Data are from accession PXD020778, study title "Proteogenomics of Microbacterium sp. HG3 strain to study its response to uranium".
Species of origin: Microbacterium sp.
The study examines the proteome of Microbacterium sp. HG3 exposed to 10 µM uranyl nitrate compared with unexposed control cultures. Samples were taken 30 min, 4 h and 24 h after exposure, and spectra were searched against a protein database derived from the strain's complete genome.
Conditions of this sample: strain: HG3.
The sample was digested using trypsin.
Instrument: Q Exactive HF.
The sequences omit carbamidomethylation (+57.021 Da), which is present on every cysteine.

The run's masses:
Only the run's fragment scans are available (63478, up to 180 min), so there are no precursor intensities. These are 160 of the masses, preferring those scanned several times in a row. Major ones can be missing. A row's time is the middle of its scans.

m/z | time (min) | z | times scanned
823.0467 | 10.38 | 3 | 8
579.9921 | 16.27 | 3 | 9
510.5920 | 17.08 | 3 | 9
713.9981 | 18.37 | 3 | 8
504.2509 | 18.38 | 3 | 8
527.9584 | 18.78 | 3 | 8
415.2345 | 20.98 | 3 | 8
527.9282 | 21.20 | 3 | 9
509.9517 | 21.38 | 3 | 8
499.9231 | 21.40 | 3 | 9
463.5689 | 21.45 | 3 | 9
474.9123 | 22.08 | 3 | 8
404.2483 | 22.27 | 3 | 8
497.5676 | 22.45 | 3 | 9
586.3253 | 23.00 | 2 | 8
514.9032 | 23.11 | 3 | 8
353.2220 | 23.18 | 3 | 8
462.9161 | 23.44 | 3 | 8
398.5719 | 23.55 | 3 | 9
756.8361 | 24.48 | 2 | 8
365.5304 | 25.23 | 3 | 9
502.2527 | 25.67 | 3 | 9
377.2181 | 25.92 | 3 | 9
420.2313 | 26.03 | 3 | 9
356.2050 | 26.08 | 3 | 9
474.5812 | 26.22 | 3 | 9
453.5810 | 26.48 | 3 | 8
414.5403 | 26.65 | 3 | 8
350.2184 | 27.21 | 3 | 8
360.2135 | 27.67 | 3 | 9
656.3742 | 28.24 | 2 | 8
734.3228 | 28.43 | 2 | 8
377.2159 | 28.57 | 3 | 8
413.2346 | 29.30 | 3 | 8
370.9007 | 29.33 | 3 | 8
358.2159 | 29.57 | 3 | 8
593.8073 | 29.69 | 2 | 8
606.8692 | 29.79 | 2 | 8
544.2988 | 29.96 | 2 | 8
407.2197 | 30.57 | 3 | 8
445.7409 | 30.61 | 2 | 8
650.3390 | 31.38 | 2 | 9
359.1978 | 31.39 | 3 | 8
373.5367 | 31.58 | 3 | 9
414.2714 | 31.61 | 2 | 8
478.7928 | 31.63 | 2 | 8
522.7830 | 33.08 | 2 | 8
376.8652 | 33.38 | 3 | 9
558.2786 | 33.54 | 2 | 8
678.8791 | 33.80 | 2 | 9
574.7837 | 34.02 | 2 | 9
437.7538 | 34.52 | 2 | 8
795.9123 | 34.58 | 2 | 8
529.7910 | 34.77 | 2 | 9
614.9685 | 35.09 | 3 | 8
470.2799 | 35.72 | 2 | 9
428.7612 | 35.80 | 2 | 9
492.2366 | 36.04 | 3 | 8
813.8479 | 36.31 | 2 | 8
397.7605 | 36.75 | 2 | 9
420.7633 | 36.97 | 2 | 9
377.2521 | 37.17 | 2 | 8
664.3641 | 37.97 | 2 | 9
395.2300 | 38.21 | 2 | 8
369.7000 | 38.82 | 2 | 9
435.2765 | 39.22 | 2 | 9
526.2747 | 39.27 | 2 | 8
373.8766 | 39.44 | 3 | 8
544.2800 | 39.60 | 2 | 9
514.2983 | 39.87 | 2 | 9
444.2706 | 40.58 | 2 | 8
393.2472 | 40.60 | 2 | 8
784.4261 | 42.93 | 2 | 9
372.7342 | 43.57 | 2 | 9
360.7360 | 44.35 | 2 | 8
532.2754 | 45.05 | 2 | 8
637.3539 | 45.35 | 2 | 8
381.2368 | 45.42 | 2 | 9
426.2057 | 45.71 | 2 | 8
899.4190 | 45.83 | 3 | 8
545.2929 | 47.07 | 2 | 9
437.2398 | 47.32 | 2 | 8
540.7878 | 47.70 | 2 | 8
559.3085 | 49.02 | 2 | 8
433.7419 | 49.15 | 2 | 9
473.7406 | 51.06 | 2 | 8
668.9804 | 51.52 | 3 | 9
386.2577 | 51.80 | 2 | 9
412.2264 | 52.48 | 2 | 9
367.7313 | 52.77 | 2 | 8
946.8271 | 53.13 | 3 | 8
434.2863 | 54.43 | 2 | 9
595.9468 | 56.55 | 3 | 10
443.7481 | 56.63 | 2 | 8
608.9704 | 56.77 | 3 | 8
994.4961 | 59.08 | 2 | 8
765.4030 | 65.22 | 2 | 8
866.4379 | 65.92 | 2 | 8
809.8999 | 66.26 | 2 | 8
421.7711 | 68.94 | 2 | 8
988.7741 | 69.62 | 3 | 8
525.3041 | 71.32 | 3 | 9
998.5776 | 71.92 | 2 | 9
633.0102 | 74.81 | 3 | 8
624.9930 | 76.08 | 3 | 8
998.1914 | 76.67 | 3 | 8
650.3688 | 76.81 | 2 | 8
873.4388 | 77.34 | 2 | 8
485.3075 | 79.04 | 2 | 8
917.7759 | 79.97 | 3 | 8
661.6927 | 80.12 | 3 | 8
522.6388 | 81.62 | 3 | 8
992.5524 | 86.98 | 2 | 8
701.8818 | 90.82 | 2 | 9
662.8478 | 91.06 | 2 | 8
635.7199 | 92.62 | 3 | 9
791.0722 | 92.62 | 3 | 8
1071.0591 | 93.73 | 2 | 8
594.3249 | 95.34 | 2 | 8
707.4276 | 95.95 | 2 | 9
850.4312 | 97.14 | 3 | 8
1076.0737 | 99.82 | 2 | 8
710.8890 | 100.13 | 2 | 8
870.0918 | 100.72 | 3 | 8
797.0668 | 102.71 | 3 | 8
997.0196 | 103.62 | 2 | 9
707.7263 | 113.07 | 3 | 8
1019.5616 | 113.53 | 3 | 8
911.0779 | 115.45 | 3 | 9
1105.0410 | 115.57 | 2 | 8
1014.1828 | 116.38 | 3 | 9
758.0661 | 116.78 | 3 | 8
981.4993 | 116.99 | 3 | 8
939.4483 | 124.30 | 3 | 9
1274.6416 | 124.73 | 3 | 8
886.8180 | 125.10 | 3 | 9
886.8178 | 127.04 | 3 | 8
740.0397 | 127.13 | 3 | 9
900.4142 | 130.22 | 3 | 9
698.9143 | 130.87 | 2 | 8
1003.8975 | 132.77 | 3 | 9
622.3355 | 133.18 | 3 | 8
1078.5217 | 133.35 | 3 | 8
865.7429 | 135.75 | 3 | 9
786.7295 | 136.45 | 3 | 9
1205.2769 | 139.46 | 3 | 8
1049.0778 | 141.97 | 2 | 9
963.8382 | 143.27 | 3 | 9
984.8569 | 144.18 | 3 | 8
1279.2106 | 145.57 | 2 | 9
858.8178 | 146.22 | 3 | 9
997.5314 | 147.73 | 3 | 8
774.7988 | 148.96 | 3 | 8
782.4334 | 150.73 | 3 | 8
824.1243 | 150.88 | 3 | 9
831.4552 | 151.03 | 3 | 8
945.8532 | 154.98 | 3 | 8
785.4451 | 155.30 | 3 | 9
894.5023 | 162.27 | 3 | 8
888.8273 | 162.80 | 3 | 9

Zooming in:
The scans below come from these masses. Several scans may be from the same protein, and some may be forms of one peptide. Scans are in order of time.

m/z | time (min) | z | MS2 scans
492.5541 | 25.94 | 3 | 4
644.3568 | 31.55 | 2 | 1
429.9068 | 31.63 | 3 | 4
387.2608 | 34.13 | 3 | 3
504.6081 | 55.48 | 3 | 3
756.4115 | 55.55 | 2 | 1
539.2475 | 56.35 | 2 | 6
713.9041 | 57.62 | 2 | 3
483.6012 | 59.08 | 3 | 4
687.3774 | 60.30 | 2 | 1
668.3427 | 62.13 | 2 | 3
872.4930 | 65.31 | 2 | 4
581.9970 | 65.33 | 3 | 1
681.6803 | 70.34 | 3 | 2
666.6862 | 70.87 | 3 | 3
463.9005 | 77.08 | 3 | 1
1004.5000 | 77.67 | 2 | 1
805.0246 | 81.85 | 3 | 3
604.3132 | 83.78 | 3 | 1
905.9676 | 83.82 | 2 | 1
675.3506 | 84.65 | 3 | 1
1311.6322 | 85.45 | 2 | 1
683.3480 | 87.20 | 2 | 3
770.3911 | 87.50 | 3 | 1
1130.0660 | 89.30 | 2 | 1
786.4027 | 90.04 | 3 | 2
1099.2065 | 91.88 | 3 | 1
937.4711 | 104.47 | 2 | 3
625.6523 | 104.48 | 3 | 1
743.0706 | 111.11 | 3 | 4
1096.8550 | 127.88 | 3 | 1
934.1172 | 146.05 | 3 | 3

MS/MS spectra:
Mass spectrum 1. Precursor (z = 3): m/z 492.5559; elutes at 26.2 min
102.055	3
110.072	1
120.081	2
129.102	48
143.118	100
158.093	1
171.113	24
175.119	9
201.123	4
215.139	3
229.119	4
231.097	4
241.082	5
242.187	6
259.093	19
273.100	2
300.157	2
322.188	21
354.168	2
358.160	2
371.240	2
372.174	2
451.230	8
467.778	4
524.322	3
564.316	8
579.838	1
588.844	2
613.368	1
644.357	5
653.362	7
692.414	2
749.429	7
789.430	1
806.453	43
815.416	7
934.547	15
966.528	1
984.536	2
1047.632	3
Sequence: unassigned
Several fragments fit a peptide of similar m/z: AVEEIKGGKIEFR/3 at m/z 492.61, with 171.113 = b2+, 175.119 = y1+, 300.157 = b3+, 322.188 = y2+, 451.230 = y3+, 564.316 = y4+, 692.414 = y5+, 749.429 = y6+, 806.453 = y7+, 934.547 = y8+, 1047.632 = y9+

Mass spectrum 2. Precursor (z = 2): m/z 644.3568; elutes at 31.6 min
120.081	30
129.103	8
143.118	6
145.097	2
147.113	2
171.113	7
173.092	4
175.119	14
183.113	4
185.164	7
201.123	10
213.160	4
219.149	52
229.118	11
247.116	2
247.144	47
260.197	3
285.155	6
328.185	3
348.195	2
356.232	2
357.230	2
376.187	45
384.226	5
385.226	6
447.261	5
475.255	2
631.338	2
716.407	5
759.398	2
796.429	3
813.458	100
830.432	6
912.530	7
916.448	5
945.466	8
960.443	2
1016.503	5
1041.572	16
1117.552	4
Sequence: FVEVPGGGEIKR (prob. 0.90)
Explained peaks: 813.458 = y8+, 219.149 = a2+, 247.144 = b2+, 376.187 = b3+, 120.081 = F immonium, 1041.572 = y10+, 175.119 = y1+, 229.118 = internal-VE, 201.123 = internal-VE-CO, 912.530 = y9+, 447.261 = a4+, 716.407 = y7+, 796.429 = y8-NH3+, 328.185 = internal-VEV, 348.195 = a3+, 475.255 = b4+

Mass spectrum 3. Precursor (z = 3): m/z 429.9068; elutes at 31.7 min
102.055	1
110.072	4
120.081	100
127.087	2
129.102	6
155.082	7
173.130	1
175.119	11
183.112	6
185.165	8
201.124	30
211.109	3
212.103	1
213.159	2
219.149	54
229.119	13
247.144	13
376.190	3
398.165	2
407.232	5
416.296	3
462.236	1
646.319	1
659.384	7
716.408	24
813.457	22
The same neutral mass as scan 2, at another charge and at about the same time. Shared peaks include that scan's b2+, b3+, y1+, y7+ and y8+.
Sequence: FVEVPGGGEIKR (prob. 0.99)
Explained peaks: 120.081 = F immonium, 219.149 = a2+, 201.124 = internal-VE-CO, 716.408 = y7+, 813.457 = y8+, 229.119 = internal-VE, 247.144 = b2+, 175.119 = y1+, 659.384 = y6+, 155.082 = internal-PG, 407.232 = y8++, 416.296 = y3+, 376.190 = b3+, 211.109 = internal-VE-H2O, 127.087 = internal-PG-CO, 398.165 = internal-PGGGE, 102.055 = E immonium, 212.103 = internal-PGG

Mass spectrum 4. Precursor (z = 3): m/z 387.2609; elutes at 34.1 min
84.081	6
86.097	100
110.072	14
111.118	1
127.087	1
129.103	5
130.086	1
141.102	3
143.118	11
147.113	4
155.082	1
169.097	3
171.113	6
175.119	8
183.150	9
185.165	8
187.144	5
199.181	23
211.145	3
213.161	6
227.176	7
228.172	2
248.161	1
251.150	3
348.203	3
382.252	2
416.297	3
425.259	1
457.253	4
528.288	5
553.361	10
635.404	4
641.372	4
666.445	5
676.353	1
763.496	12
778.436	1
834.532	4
Sequence: LLVAPLHLRK (prob. 0.99)
Explained peaks: 86.097 = L/I immonium, 199.181 = a2+, 110.072 = H immonium, 763.496 = y6+, 143.118 = internal-VA-CO, 553.361 = y4+, 183.150 = internal-PL-CO, 185.165 = internal-LV-CO, 227.176 = b2+, 171.113 = internal-VA, 213.161 = internal-LV, 84.081 = K-NH3 immonium, 129.103 = y1-H2O+, 666.445 = y5+, 147.113 = y1+, 834.532 = y7+, 141.102 = internal-AP-CO, 169.097 = internal-AP, 251.150 = internal-LH, 211.145 = internal-PL, 348.203 = internal-PLH, 416.297 = y3+, 382.252 = y6++, 130.086 = y1-NH3+

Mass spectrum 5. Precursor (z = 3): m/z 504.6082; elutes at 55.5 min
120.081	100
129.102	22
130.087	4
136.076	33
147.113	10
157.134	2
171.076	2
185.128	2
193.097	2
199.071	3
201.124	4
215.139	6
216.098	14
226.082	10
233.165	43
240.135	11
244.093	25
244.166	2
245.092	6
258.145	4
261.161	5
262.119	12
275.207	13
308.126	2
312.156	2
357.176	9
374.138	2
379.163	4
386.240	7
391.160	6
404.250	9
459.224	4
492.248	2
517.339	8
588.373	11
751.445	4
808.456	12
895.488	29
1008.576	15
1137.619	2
Sequence: LFNELSGYAIEKK (prob. 0.99)
Explained peaks: 120.081 = F immonium, 233.165 = a2+, 136.076 = Y immonium, 895.488 = y8+, 244.093 = internal-NE, 129.102 = y1-H2O+, 1008.576 = y9+, 216.098 = internal-NE-CO, 275.207 = y2+, 808.456 = y7+, 262.119 = internal-FN, 588.373 = y5+, 240.135 = internal-EK-H2O, 147.113 = y1+, 226.082 = internal-NE-H2O, 404.250 = y3+, 357.176 = internal-NEL, 517.339 = y4+, 386.240 = y3-H2O+, 391.160 = internal-FNE, 261.161 = b2+, 130.087 = y1-NH3+, 258.145 = internal-EK, 379.163 = internal-SGYA, 751.445 = y6+, 201.124 = internal-LS, 1137.619 = y10+, 157.134 = internal-AI-CO, 185.128 = internal-AI, 308.126 = internal-SGY

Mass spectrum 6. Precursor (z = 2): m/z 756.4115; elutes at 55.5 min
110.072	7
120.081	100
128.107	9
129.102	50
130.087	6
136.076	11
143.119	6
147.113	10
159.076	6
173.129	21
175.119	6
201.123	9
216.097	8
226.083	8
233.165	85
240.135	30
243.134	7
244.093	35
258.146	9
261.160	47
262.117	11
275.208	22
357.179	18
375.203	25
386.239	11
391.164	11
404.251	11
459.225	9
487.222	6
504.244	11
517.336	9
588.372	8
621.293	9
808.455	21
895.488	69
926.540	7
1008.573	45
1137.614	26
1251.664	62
Same neutral mass as scan 5, at another charge and at about the same time. Recurring here: scan 5's y2+, y3+, y4+, y5+, y7+, y8+, y9+ and y10+.
Sequence: LFNELSGYAIEKK (prob. 0.99)
Explained peaks: 120.081 = F immonium, 233.165 = a2+, 895.488 = y8+, 1251.664 = y11+, 129.102 = y1-H2O+, 261.160 = b2+, 1008.573 = y9+, 244.093 = internal-NE, 240.135 = internal-EK-H2O, 1137.614 = y10+, 375.203 = b3+, 275.208 = y2+, 808.455 = y7+, 173.129 = internal-LS-CO, 357.179 = internal-NEL, 391.164 = internal-FNE, 386.239 = y3-H2O+, 262.117 = internal-FN, 404.251 = y3+, 136.076 = Y immonium, 504.244 = b4+, 147.113 = y1+, 517.336 = y4+, 258.146 = internal-EK, 201.123 = internal-LS, 588.372 = y5+, 226.083 = internal-NE-H2O, 216.097 = internal-NE-CO, 243.134 = internal-EL, 130.087 = y1-NH3+, 487.222 = b4-NH3+

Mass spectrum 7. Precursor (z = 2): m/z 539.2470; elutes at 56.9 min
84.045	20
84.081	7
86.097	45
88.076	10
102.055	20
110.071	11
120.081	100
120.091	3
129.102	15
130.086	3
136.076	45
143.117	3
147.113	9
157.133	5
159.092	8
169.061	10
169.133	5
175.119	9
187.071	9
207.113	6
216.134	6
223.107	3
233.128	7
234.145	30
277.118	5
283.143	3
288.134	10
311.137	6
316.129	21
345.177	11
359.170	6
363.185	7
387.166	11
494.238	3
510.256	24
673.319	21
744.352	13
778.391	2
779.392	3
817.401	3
Sequence: EGFAYFESK (prob. 0.99)
Explained peaks: 120.081 = F immonium, 136.076 = Y immonium, 234.145 = y2+, 510.256 = y4+, 316.129 = b3-H2O+, 673.319 = y5+, 102.055 = a1+, 84.045 = E-H2O immonium, 129.102 = y1-H2O+, 744.352 = y6+, 345.177 = y3-H2O+, 387.166 = b4-H2O+, 169.061 = b2-H2O+, 187.071 = b2+, 147.113 = y1+, 363.185 = y3+, 84.081 = K-NH3 immonium, 311.137 = internal-YF, 216.134 = y2-H2O+, 277.118 = internal-FE, 130.086 = y1-NH3+, 283.143 = internal-YF-CO

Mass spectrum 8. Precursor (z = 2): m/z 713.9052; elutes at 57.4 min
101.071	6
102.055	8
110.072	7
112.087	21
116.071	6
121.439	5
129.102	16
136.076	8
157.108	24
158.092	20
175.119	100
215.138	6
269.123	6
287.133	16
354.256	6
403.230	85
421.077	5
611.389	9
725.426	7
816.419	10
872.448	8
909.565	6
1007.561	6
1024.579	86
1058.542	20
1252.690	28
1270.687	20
Sequence: RLVLENLADVER (prob. 0.99)
Explained peaks: 175.119 = y1+, 1024.579 = b9+, 403.230 = y3+, 1252.690 = b11+, 157.108 = y1-H2O+, 112.087 = R-NH3 immonium, 1270.687 = y11+, 158.092 = y1-NH3+, 1058.542 = y9+, 287.133 = y2-NH3+, 816.419 = y7+, 611.389 = b5+, 102.055 = E immonium, 725.426 = b6+, 909.565 = b8+, 1007.561 = b9-NH3+

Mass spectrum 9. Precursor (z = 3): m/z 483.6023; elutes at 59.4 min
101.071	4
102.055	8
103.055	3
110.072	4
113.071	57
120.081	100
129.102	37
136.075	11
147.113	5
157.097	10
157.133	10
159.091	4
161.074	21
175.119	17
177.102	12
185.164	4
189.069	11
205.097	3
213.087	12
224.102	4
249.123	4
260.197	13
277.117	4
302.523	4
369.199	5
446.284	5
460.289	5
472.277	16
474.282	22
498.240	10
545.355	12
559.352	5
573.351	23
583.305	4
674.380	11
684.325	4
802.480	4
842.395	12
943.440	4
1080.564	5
Sequence: RVFAVFEQPDLK (prob. 0.90)
Explained peaks: 120.081 = b2-NH3++, 129.102 = y1-H2O+, 573.351 = b5+, 474.282 = b4+, 472.277 = y4+, 260.197 = y2+, 545.355 = a5+, 102.055 = E immonium, 147.113 = y1+, 446.284 = a4+, 583.305 = y5-NH3+, 101.071 = Q immonium
Looks chimeric with: GMLGFTGTWEGHR/3 at m/z 483.56, with 175.119 = y1+, 189.069 = b2+, 369.199 = y3+, 498.240 = y4+, 684.325 = y5+, 842.395 = y7+, 943.440 = y8+

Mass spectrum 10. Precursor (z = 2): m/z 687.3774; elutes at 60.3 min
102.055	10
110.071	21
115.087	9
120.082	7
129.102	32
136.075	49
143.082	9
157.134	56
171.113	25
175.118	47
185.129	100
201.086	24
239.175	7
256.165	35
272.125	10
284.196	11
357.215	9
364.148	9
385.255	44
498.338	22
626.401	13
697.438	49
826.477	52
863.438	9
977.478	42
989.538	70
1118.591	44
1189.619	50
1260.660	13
Sequence: IAAEYEAQLPLR (prob. 0.99)
Explained peaks: 185.129 = b2+, 989.538 = y8+, 157.134 = a2+, 826.477 = y7+, 1189.619 = y10+, 136.075 = Y immonium, 697.438 = y6+, 175.118 = y1+, 1118.591 = y9+, 385.255 = y3+, 256.165 = b3+, 201.086 = internal-AE, 498.338 = y4+, 626.401 = y5+, 1260.660 = y11+, 272.125 = internal-AAE, 102.055 = E immonium, 143.082 = internal-AA, 115.087 = internal-AA-CO, 364.148 = internal-AEY

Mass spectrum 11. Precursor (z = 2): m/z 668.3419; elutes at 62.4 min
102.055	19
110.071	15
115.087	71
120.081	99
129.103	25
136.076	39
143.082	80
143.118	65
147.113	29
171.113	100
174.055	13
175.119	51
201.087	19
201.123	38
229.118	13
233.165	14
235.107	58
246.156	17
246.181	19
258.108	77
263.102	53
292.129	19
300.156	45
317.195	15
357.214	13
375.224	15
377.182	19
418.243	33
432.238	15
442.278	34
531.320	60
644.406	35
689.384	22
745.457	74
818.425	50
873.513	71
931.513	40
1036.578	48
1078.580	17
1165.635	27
Sequence: AADFLENTVEVK (prob. 0.99)
Explained peaks: 120.081 = F immonium, 143.082 = b2+, 258.108 = b3+, 115.087 = a2+, 818.425 = y7+, 931.513 = y8+, 147.113 = y1+, 129.103 = y1-H2O+, 689.384 = y6+, 246.181 = y2+, 102.055 = E immonium, 1078.580 = y9+, 375.224 = y3+, 357.214 = y3-H2O+

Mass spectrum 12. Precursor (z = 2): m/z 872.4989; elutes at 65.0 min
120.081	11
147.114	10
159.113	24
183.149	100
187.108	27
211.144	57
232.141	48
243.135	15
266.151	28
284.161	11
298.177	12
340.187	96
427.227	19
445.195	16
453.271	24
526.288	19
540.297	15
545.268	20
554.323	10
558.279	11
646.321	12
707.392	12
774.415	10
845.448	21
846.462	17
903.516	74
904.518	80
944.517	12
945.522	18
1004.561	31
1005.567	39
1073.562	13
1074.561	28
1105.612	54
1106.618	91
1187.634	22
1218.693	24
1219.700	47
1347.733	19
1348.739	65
Sequence: VSPIEITTPVTTTTGVK (prob. 0.90)
Explained peaks: 340.187 = internal-PIE, 904.518 = y9+ 13C, 903.516 = y9+, 1105.612 = y11+, 1005.567 = y10+ 13C, 1004.561 = y10+, 266.151 = b3-H2O+, 187.108 = b2+, 453.271 = internal-PIEI, 159.113 = a2+, 1218.693 = y12+, 1347.733 = y13+, 526.288 = b5+, 707.392 = y7+, 298.177 = internal-SPI, 284.161 = b3+, 554.323 = internal-PIEIT, 147.114 = y1+

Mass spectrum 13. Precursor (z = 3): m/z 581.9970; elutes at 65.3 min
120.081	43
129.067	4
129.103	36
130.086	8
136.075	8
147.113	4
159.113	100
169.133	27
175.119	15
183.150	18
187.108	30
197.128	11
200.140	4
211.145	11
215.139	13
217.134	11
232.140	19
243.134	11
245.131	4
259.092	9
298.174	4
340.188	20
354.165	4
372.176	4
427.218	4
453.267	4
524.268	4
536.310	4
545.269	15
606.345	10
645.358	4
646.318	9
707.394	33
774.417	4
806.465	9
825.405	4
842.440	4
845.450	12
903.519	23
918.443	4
The same neutral mass as scan 12, at another charge and at about the same time. Shared peaks include that scan's b2+, y1+, y7+ and y9+.
Sequence: VSPIEITTPVTTTTGVK (prob. 0.90)
Explained peaks: 159.113 = a2+, 129.103 = y1-H2O+, 707.394 = y7+, 187.108 = b2+, 903.519 = y9+, 340.188 = internal-PIE, 606.345 = y6+, 806.465 = y8+, 130.086 = y1-NH3+, 298.174 = internal-SPI, 147.113 = y1+, 427.218 = internal-SPIE

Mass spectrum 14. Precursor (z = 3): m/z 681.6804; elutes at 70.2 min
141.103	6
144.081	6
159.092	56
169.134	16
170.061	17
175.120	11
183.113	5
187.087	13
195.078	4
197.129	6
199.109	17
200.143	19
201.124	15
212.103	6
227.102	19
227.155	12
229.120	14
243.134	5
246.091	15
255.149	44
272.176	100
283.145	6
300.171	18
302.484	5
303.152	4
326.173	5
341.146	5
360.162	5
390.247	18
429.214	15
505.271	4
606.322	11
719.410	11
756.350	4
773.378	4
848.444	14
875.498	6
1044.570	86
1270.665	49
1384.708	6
Sequence: WIEVMNPEPVELTDKSR (prob. 0.99)
Explained peaks: 272.176 = a2+, 1044.570 = y9+, 159.092 = W immonium, 1270.665 = y11+, 227.102 = internal-PE, 390.247 = y3+, 300.171 = b2+, 199.109 = internal-PE-CO, 169.134 = internal-PV-CO, 201.124 = internal-EV-CO, 246.091 = internal-MN, 429.214 = b3+, 848.444 = y7+, 229.120 = internal-EV, 175.120 = y1+, 606.322 = y5+, 719.410 = y6+, 197.129 = internal-PV, 212.103 = internal-NP, 1384.708 = y12+, 243.134 = internal-IE, 341.146 = internal-NPE, 360.162 = internal-EVM, 326.173 = internal-EPV, 505.271 = y4+

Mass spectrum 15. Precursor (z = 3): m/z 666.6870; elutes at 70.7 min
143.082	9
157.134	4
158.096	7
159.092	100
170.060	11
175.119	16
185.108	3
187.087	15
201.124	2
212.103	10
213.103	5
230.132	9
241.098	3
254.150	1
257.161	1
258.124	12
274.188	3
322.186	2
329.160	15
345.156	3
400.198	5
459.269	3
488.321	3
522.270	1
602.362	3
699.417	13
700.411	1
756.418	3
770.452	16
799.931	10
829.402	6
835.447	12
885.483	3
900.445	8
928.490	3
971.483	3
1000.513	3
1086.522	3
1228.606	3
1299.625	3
Sequence: AAWASLIERDDAPNTIVR (prob. 0.99)
Explained peaks: 159.092 = W immonium, 175.119 = y1+, 770.452 = y7+, 329.160 = b3+, 699.417 = y6+, 258.124 = internal-AW, 835.447 = y15++, 212.103 = internal-PN, 799.931 = y14++, 230.132 = internal-AW-CO, 143.082 = b2+, 400.198 = b4+, 488.321 = y4+, 928.490 = y16++, 602.362 = y5+, 1000.513 = y9+, 345.156 = internal-WAS, 885.483 = y8+, 1228.606 = b11+, 756.418 = y13++, 1299.625 = b12+, 274.188 = y2+, 201.124 = internal-SL, 257.161 = y2-NH3+

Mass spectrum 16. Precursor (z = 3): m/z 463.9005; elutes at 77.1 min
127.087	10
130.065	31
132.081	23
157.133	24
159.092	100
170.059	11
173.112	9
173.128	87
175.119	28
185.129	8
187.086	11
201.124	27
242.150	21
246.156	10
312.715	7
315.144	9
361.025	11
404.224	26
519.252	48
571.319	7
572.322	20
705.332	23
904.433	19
Sequence: SLVWGAAWDQTR (prob. 0.99)
Explained peaks: 159.092 = W immonium, 173.128 = a2+, 519.252 = y4+, 175.119 = y1+, 201.124 = b2+, 404.224 = y3+, 705.332 = y5+, 904.433 = y8+, 315.144 = internal-WGA

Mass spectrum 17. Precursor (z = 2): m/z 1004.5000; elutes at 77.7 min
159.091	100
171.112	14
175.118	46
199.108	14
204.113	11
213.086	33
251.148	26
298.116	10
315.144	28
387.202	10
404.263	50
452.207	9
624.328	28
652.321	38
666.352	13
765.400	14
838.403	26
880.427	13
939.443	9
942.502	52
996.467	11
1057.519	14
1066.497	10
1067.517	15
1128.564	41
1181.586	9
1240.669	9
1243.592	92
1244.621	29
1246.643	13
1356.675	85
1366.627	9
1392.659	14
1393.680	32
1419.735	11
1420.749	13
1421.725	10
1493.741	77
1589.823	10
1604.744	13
Sequence: SLWQHLDADYIFDKTR (prob. 0.99)
Explained peaks: 159.091 = W immonium, 1243.592 = y10+, 1356.675 = y11+, 1493.741 = y12+, 942.502 = y7+, 404.263 = y3+, 175.118 = y1+, 1128.564 = y9+, 652.321 = b5+, 624.328 = a5+, 315.144 = internal-WQ, 251.148 = internal-HL, 765.400 = b6+, 1057.519 = y8+, 666.352 = y5+, 880.427 = b7+, 1604.744 = b13+, 387.202 = b3+, 1066.497 = b9+

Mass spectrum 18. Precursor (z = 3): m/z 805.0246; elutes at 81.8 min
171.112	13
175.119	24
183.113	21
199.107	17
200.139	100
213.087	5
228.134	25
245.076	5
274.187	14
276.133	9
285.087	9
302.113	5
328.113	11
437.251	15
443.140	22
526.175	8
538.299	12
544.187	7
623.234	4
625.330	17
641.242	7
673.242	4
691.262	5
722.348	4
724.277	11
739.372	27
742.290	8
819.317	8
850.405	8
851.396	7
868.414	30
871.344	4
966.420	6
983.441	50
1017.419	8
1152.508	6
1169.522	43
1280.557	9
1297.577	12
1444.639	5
Sequence: NLPTPDDDTFQWDENSTYVR (prob. 0.99)
Explained peaks: 200.139 = a2+, 983.441 = y8+, 1169.522 = y9+, 868.414 = y7+, 739.372 = y6+, 228.134 = b2+, 175.119 = y1+, 443.140 = internal-PDDD, 625.330 = y5+, 199.107 = internal-PT, 437.251 = y3+, 274.187 = y2+, 171.112 = internal-PT-CO, 538.299 = y4+, 1297.577 = y10+, 328.113 = internal-PDD, 276.133 = internal-FQ, 1280.557 = y10-NH3+, 850.405 = y7-H2O+, 851.396 = y7-NH3+, 641.242 = internal-PTPDDD, 544.187 = internal-PDDDT, 966.420 = y8-NH3+, 302.113 = internal-WD, 245.076 = internal-DE, 1444.639 = y11+, 213.087 = internal-PD, 722.348 = y6-NH3+

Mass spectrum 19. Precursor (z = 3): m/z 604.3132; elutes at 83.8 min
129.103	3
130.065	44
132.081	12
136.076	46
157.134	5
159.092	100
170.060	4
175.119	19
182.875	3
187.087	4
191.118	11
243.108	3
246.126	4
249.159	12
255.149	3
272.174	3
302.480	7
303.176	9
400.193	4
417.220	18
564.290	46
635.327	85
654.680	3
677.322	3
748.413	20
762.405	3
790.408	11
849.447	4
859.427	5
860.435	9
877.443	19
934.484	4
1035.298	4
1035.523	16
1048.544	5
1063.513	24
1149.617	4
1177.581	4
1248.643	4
Sequence: YLDREISWLAFNQR (prob. 0.50) / YLDRELSWLAFNQR (prob. 0.50)
The I/L forms fit the peaks equally well.
Explained peaks for the first candidate: 159.092 = W immonium, 635.327 = y5+, 564.290 = y4+, 136.076 = Y immonium, 1063.513 = b8+, 748.413 = y6+, 175.119 = y1+, 877.443 = b7+, 417.220 = y3+, 1035.523 = a8+, 249.159 = a2+, 790.408 = b6+, 303.176 = y2+, 859.427 = b7-H2O+, 849.447 = a7+, 400.193 = y3-NH3+, 934.484 = y7+, 677.322 = b5+, 243.108 = internal-NQ

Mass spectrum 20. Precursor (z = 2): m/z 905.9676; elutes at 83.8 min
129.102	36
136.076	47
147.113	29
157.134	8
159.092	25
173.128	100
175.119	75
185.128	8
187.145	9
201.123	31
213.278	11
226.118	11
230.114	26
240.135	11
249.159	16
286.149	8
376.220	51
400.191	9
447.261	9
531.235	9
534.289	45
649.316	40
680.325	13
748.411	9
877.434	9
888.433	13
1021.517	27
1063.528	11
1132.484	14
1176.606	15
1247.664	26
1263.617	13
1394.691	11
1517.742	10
Sequence: YLDREISWLAFNQR (prob. 0.50) / YLDRELSWLAFNQR (prob. 0.50)
The I/L forms fit the peaks equally well.
Explained peaks for the first candidate: 175.119 = y1+, 136.076 = Y immonium, 1021.517 = y8+, 1247.664 = b10+, 159.092 = W immonium, 249.159 = a2+, 1176.606 = b9+, 1394.691 = b11+, 1063.528 = b8+, 1517.742 = y12-NH3+, 877.434 = b7+, 400.191 = y3-NH3+, 748.411 = y6+, 286.149 = y2-NH3+

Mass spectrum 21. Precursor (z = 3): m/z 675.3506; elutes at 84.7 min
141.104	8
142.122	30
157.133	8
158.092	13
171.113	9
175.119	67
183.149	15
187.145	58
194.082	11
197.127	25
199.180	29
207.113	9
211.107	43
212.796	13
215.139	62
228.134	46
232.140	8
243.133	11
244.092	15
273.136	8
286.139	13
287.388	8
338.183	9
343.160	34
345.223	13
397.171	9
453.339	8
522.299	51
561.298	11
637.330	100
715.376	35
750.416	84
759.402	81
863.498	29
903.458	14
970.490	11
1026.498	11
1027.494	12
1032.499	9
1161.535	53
Sequence: IKVNSM(ox)VDEEIIDALYR (prob. 0.99)
Explained peaks: 637.330 = y5+, 750.416 = y6+, 175.119 = y1+, 215.139 = internal-EI-CO, 1161.535 = b10+, 522.299 = y4+, 863.498 = y7+, 903.458 = b8+, 158.092 = y1-NH3+, 561.298 = y9++, 243.133 = internal-EI, 1032.499 = b9+, 338.183 = y2+

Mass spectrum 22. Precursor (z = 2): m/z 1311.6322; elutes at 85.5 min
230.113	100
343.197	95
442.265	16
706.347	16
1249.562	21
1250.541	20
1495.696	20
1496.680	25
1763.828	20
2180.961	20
Sequence: TQLVSGDTGPAVFVDFGHSPDAFEK as its M+1 isotope (prob. 0.90)
Explained peaks: 230.113 = b2+, 343.197 = b3+, 1249.562 = y11+, 1495.696 = y13+, 706.347 = y6+, 442.265 = b4+

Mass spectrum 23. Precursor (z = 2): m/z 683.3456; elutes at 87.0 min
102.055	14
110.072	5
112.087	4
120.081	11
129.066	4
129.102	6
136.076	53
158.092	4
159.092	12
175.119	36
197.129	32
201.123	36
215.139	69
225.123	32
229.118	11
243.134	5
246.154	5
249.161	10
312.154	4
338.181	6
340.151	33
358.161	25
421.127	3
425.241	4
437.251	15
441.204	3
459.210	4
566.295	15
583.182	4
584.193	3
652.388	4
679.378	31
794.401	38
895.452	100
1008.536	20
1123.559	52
Sequence: ELDITDLEVYR (prob. 0.99)
Explained peaks: 895.452 = y7+, 215.139 = a2+, 136.076 = Y immonium, 1123.559 = y9+, 794.401 = y6+, 201.123 = internal-LD-CO, 175.119 = y1+, 340.151 = b3-H2O+, 225.123 = b2-H2O+, 679.378 = y5+, 358.161 = b3+, 1008.536 = y8+, 437.251 = y3+, 566.295 = y4+, 102.055 = a1+, 229.118 = internal-LD, 338.181 = y2+, 243.134 = b2+, 459.210 = internal-TDLE, 158.092 = y1-NH3+, 112.087 = R-NH3 immonium

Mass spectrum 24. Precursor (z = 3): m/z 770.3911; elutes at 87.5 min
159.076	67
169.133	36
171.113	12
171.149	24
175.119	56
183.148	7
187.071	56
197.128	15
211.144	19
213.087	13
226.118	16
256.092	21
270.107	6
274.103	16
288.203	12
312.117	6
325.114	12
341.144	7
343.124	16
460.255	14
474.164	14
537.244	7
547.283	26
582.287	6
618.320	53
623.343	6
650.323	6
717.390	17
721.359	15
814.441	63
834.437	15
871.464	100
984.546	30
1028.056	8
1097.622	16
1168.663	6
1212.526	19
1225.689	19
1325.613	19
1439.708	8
Sequence: DASSMLAGVDHGALLGPVASGVER (prob. 0.99)
Explained peaks: 871.464 = y9+, 159.076 = a2+, 814.441 = y8+, 187.071 = b2+, 175.119 = y1+, 618.320 = y6+, 169.133 = internal-PV-CO, 984.546 = y10+, 547.283 = y5+, 256.092 = b3-H2O+, 1325.613 = b14+, 1225.689 = y13+, 1212.526 = b13+, 717.390 = y7+, 274.103 = b3+, 1097.622 = y11+, 343.124 = b4-H2O+, 197.128 = internal-PV, 460.255 = y4+, 474.164 = b5-H2O+, 171.113 = internal-LG, 1168.663 = y12+

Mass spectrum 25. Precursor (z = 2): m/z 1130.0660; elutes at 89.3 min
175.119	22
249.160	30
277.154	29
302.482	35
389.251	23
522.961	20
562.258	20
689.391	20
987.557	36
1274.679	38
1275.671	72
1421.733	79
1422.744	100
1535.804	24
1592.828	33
Sequence: IYEDFGLFTADAQVGKDLTR (prob. 0.90)
Explained peaks: 1422.744 = y13+ 13C, 1421.733 = y13+, 1274.679 = y12+, 987.557 = y9+, 249.160 = a2+, 277.154 = b2+, 389.251 = y3+, 175.119 = y1+, 689.391 = y6+

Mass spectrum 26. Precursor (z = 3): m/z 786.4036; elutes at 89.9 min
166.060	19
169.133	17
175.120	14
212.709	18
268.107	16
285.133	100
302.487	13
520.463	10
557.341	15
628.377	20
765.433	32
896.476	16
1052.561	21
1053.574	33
Sequence: FHTEEFFGPVLGVMHAPTLAR as its M+1 isotope (prob. 0.90)
Explained peaks: 285.133 = b2+, 765.433 = y7+, 1052.561 = y10+, 628.377 = y6+, 896.476 = y8+, 557.341 = y5+, 175.120 = y1+

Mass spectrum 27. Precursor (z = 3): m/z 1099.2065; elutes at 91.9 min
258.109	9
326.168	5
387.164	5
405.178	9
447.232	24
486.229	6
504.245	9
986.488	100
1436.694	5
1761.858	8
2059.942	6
Sequence: EGAFVLEDDDPAKFPLDAEHLPEVVDNGTR (prob. 0.90)
Explained peaks: 986.488 = y9+, 447.232 = y4+, 504.245 = b5+, 258.109 = b3+, 405.178 = b4+, 1761.858 = y16+, 486.229 = b5-H2O+, 2059.942 = b19+, 387.164 = b4-H2O+, 1436.694 = y13+

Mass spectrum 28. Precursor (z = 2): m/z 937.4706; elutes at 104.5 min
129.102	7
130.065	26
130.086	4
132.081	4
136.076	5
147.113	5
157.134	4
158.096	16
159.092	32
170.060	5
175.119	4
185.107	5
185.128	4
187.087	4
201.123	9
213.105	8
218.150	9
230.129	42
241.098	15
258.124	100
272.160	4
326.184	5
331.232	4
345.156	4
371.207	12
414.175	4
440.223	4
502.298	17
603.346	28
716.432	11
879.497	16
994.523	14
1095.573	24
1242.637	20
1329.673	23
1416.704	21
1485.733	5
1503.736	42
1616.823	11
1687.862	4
Sequence: WAISSSFTDYITGNIAK (prob. 0.99)
Explained peaks: 258.124 = b2+, 230.129 = a2+, 1503.736 = y14+, 159.092 = W immonium, 603.346 = y6+, 1095.573 = y10+, 1329.673 = y12+, 1416.704 = y13+, 1242.637 = y11+, 502.298 = y5+, 879.497 = y8+, 994.523 = y9+, 371.207 = b3+, 716.432 = y7+, 1616.823 = y15+, 201.123 = y2-NH3+, 218.150 = y2+, 129.102 = y1-H2O+, 147.113 = y1+, 136.076 = Y immonium, 1485.733 = y14-H2O+, 331.232 = y3+, 130.086 = y1-NH3+, 157.134 = internal-AI-CO, 185.128 = internal-AI, 272.160 = internal-AIS, 1687.862 = y16+

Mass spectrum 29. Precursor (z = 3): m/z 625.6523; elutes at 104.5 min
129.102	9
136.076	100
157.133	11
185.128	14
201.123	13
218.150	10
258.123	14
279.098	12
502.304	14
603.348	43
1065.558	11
Sequence: WAISSSFTDYITGNIAK as its M+1 isotope (prob. 0.90)
Explained peaks: 136.076 = Y immonium, 603.348 = y6+, 502.304 = y5+, 185.128 = internal-AI, 258.123 = b2+, 201.123 = y2-NH3+, 279.098 = internal-DY, 157.133 = internal-AI-CO, 218.150 = y2+, 129.102 = y1-H2O+

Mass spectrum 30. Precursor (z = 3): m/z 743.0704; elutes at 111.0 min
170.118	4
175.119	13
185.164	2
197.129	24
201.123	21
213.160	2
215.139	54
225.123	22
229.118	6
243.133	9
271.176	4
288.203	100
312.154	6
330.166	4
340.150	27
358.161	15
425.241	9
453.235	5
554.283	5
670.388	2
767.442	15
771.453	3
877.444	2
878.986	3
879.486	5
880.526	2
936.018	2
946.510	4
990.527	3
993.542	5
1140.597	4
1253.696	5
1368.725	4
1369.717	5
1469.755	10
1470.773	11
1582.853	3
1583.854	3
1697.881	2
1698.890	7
Against scan 23, this peptide measures about 861.51 Da heavier. Shared peaks include that scan's b2+, b3+ and y1+.
Sequence: ELDITDLEVYRLPGPLDLR (prob. 0.90)
Explained peaks: 288.203 = y2+, 215.139 = a2+, 340.150 = b3-H2O+, 225.123 = b2-H2O+, 201.123 = internal-LD-CO, 767.442 = y7+, 358.161 = b3+, 175.119 = y1+, 243.133 = b2+, 229.118 = internal-LD, 554.283 = b5-H2O+, 879.486 = y15++ 13C, 453.235 = b4-H2O+, 330.166 = a3+, 271.176 = y2-NH3+, 878.986 = y15++, 880.526 = y8+, 670.388 = y6+

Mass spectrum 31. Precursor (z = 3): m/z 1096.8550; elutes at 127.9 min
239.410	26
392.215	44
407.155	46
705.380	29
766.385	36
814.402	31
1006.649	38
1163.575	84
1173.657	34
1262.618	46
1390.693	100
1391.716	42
Sequence: YDQLFVPEFNAGAMENAGAVTFTETYVFR as its M+1 isotope (prob. 0.55) / something unlisted (prob. 0.45)
Explained peaks: 1390.693 = y12+, 1163.575 = y9+, 1262.618 = y10+, 407.155 = b3+, 766.385 = b6+, 814.402 = y6+

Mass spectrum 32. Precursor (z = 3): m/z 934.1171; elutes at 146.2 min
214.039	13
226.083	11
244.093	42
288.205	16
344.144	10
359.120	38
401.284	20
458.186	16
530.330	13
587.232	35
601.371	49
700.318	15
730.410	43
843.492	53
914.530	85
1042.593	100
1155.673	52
Sequence: NEDVEIEEDESENLIQALEAELLR (prob. 0.99)
Explained peaks: 1042.593 = y9+, 914.530 = y8+, 843.492 = y7+, 1155.673 = y10+, 601.371 = y5+, 730.410 = y6+, 244.093 = b2+, 359.120 = b3+, 587.232 = b5+, 401.284 = y3+, 288.205 = y2+, 458.186 = b4+, 700.318 = b6+, 530.330 = y4+, 226.083 = b2-H2O+, 344.144 = internal-EDV

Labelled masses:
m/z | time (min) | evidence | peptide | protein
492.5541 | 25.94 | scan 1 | not assigned | -
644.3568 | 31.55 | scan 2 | FVEVPGGGEIKR | ppk
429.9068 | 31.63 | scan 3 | FVEVPGGGEIKR | ppk
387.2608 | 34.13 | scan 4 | LLVAPLHLRK | ppk
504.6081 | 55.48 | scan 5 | LFNELSGYAIEKK | ppk
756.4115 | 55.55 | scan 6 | LFNELSGYAIEKK | ppk
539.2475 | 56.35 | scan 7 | EGFAYFESK | Aminopeptidase N (A0A4Y4B5H3)
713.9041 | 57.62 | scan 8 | RLVLENLADVER | Aminopeptidase N (A0A4Y4B5H3)
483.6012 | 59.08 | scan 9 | RVFAVFEQPDLK | Aminopeptidase N (A0A4Y4B5H3)
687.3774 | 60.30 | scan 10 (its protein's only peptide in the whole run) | IAAEYEAQLPLR | ROK family transcriptional regulator (A0AAJ5VAB5) (rests on one peptide)
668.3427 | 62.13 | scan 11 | AADFLENTVEVK | -
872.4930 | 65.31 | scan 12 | VSPIEITTPVTTTTGVK | -
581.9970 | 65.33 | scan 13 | VSPIEITTPVTTTTGVK | -
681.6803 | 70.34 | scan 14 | WIEVMNPEPVELTDKSR | -
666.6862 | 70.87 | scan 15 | AAWASLIERDDAPNTIVR | Aminopeptidase N (A0A4Y4B5H3)
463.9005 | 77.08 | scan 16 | SLVWGAAWDQTR | Aminopeptidase N (A0A4Y4B5H3)
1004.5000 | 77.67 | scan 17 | SLWQHLDADYIFDKTR | Aminopeptidase N (A0A4Y4B5H3)
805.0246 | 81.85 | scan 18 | NLPTPDDDTFQWDENSTYVR | -
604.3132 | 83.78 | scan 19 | YLDREISWLAFNQR (I or L uncertain) | ppk
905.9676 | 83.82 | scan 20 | YLDREISWLAFNQR (I or L uncertain) | ppk
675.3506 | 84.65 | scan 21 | IKVNSM(ox)VDEEIIDALYR | ppk
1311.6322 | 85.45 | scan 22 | TQLVSGDTGPAVFVDFGHSPDAFEK as its M+1 isotope | -
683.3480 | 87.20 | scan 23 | ELDITDLEVYR | ppk
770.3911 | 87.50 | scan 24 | DASSMLAGVDHGALLGPVASGVER | -
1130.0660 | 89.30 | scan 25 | IYEDFGLFTADAQVGKDLTR | ppk
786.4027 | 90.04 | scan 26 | FHTEEFFGPVLGVMHAPTLAR as its M+1 isotope | -
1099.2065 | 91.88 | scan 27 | EGAFVLEDDDPAKFPLDAEHLPEVVDNGTR | -
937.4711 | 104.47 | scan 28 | WAISSSFTDYITGNIAK | -
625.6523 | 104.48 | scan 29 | WAISSSFTDYITGNIAK as its M+1 isotope | -
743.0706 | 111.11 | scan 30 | ELDITDLEVYRLPGPLDLR | ppk
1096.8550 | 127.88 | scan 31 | YDQLFVPEFNAGAMENAGAVTFTETYVFR as its M+1 isotope (uncertain) | Aminopeptidase N (A0A4Y4B5H3), if the peptide is right
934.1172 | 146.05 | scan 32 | NEDVEIEEDESENLIQALEAELLR | ppk

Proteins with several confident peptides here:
- Scans 2, 3, 4, 5, 6, 19, 20, 21, 23, 25, 30 and 32: 9 peptides of Polyphosphate kinase (ppk, A0AAJ5V9S4, Microbacterium maritypicum). These scans cover residues 34-47, 212-223, 255-278, 304-322, 495-527, 531-540 and 563-579 of its 721 residues.
- Scans 7, 8, 9, 15, 16 and 17: 6 peptides of Aminopeptidase N (MLI01_08370, A0A4Y4B5H3, Microbacterium maritypicum). These scans cover residues 132-143, 222-246, 565-576, 736-753 and 828-839 of its 850 residues. Scan 31 may belong here too.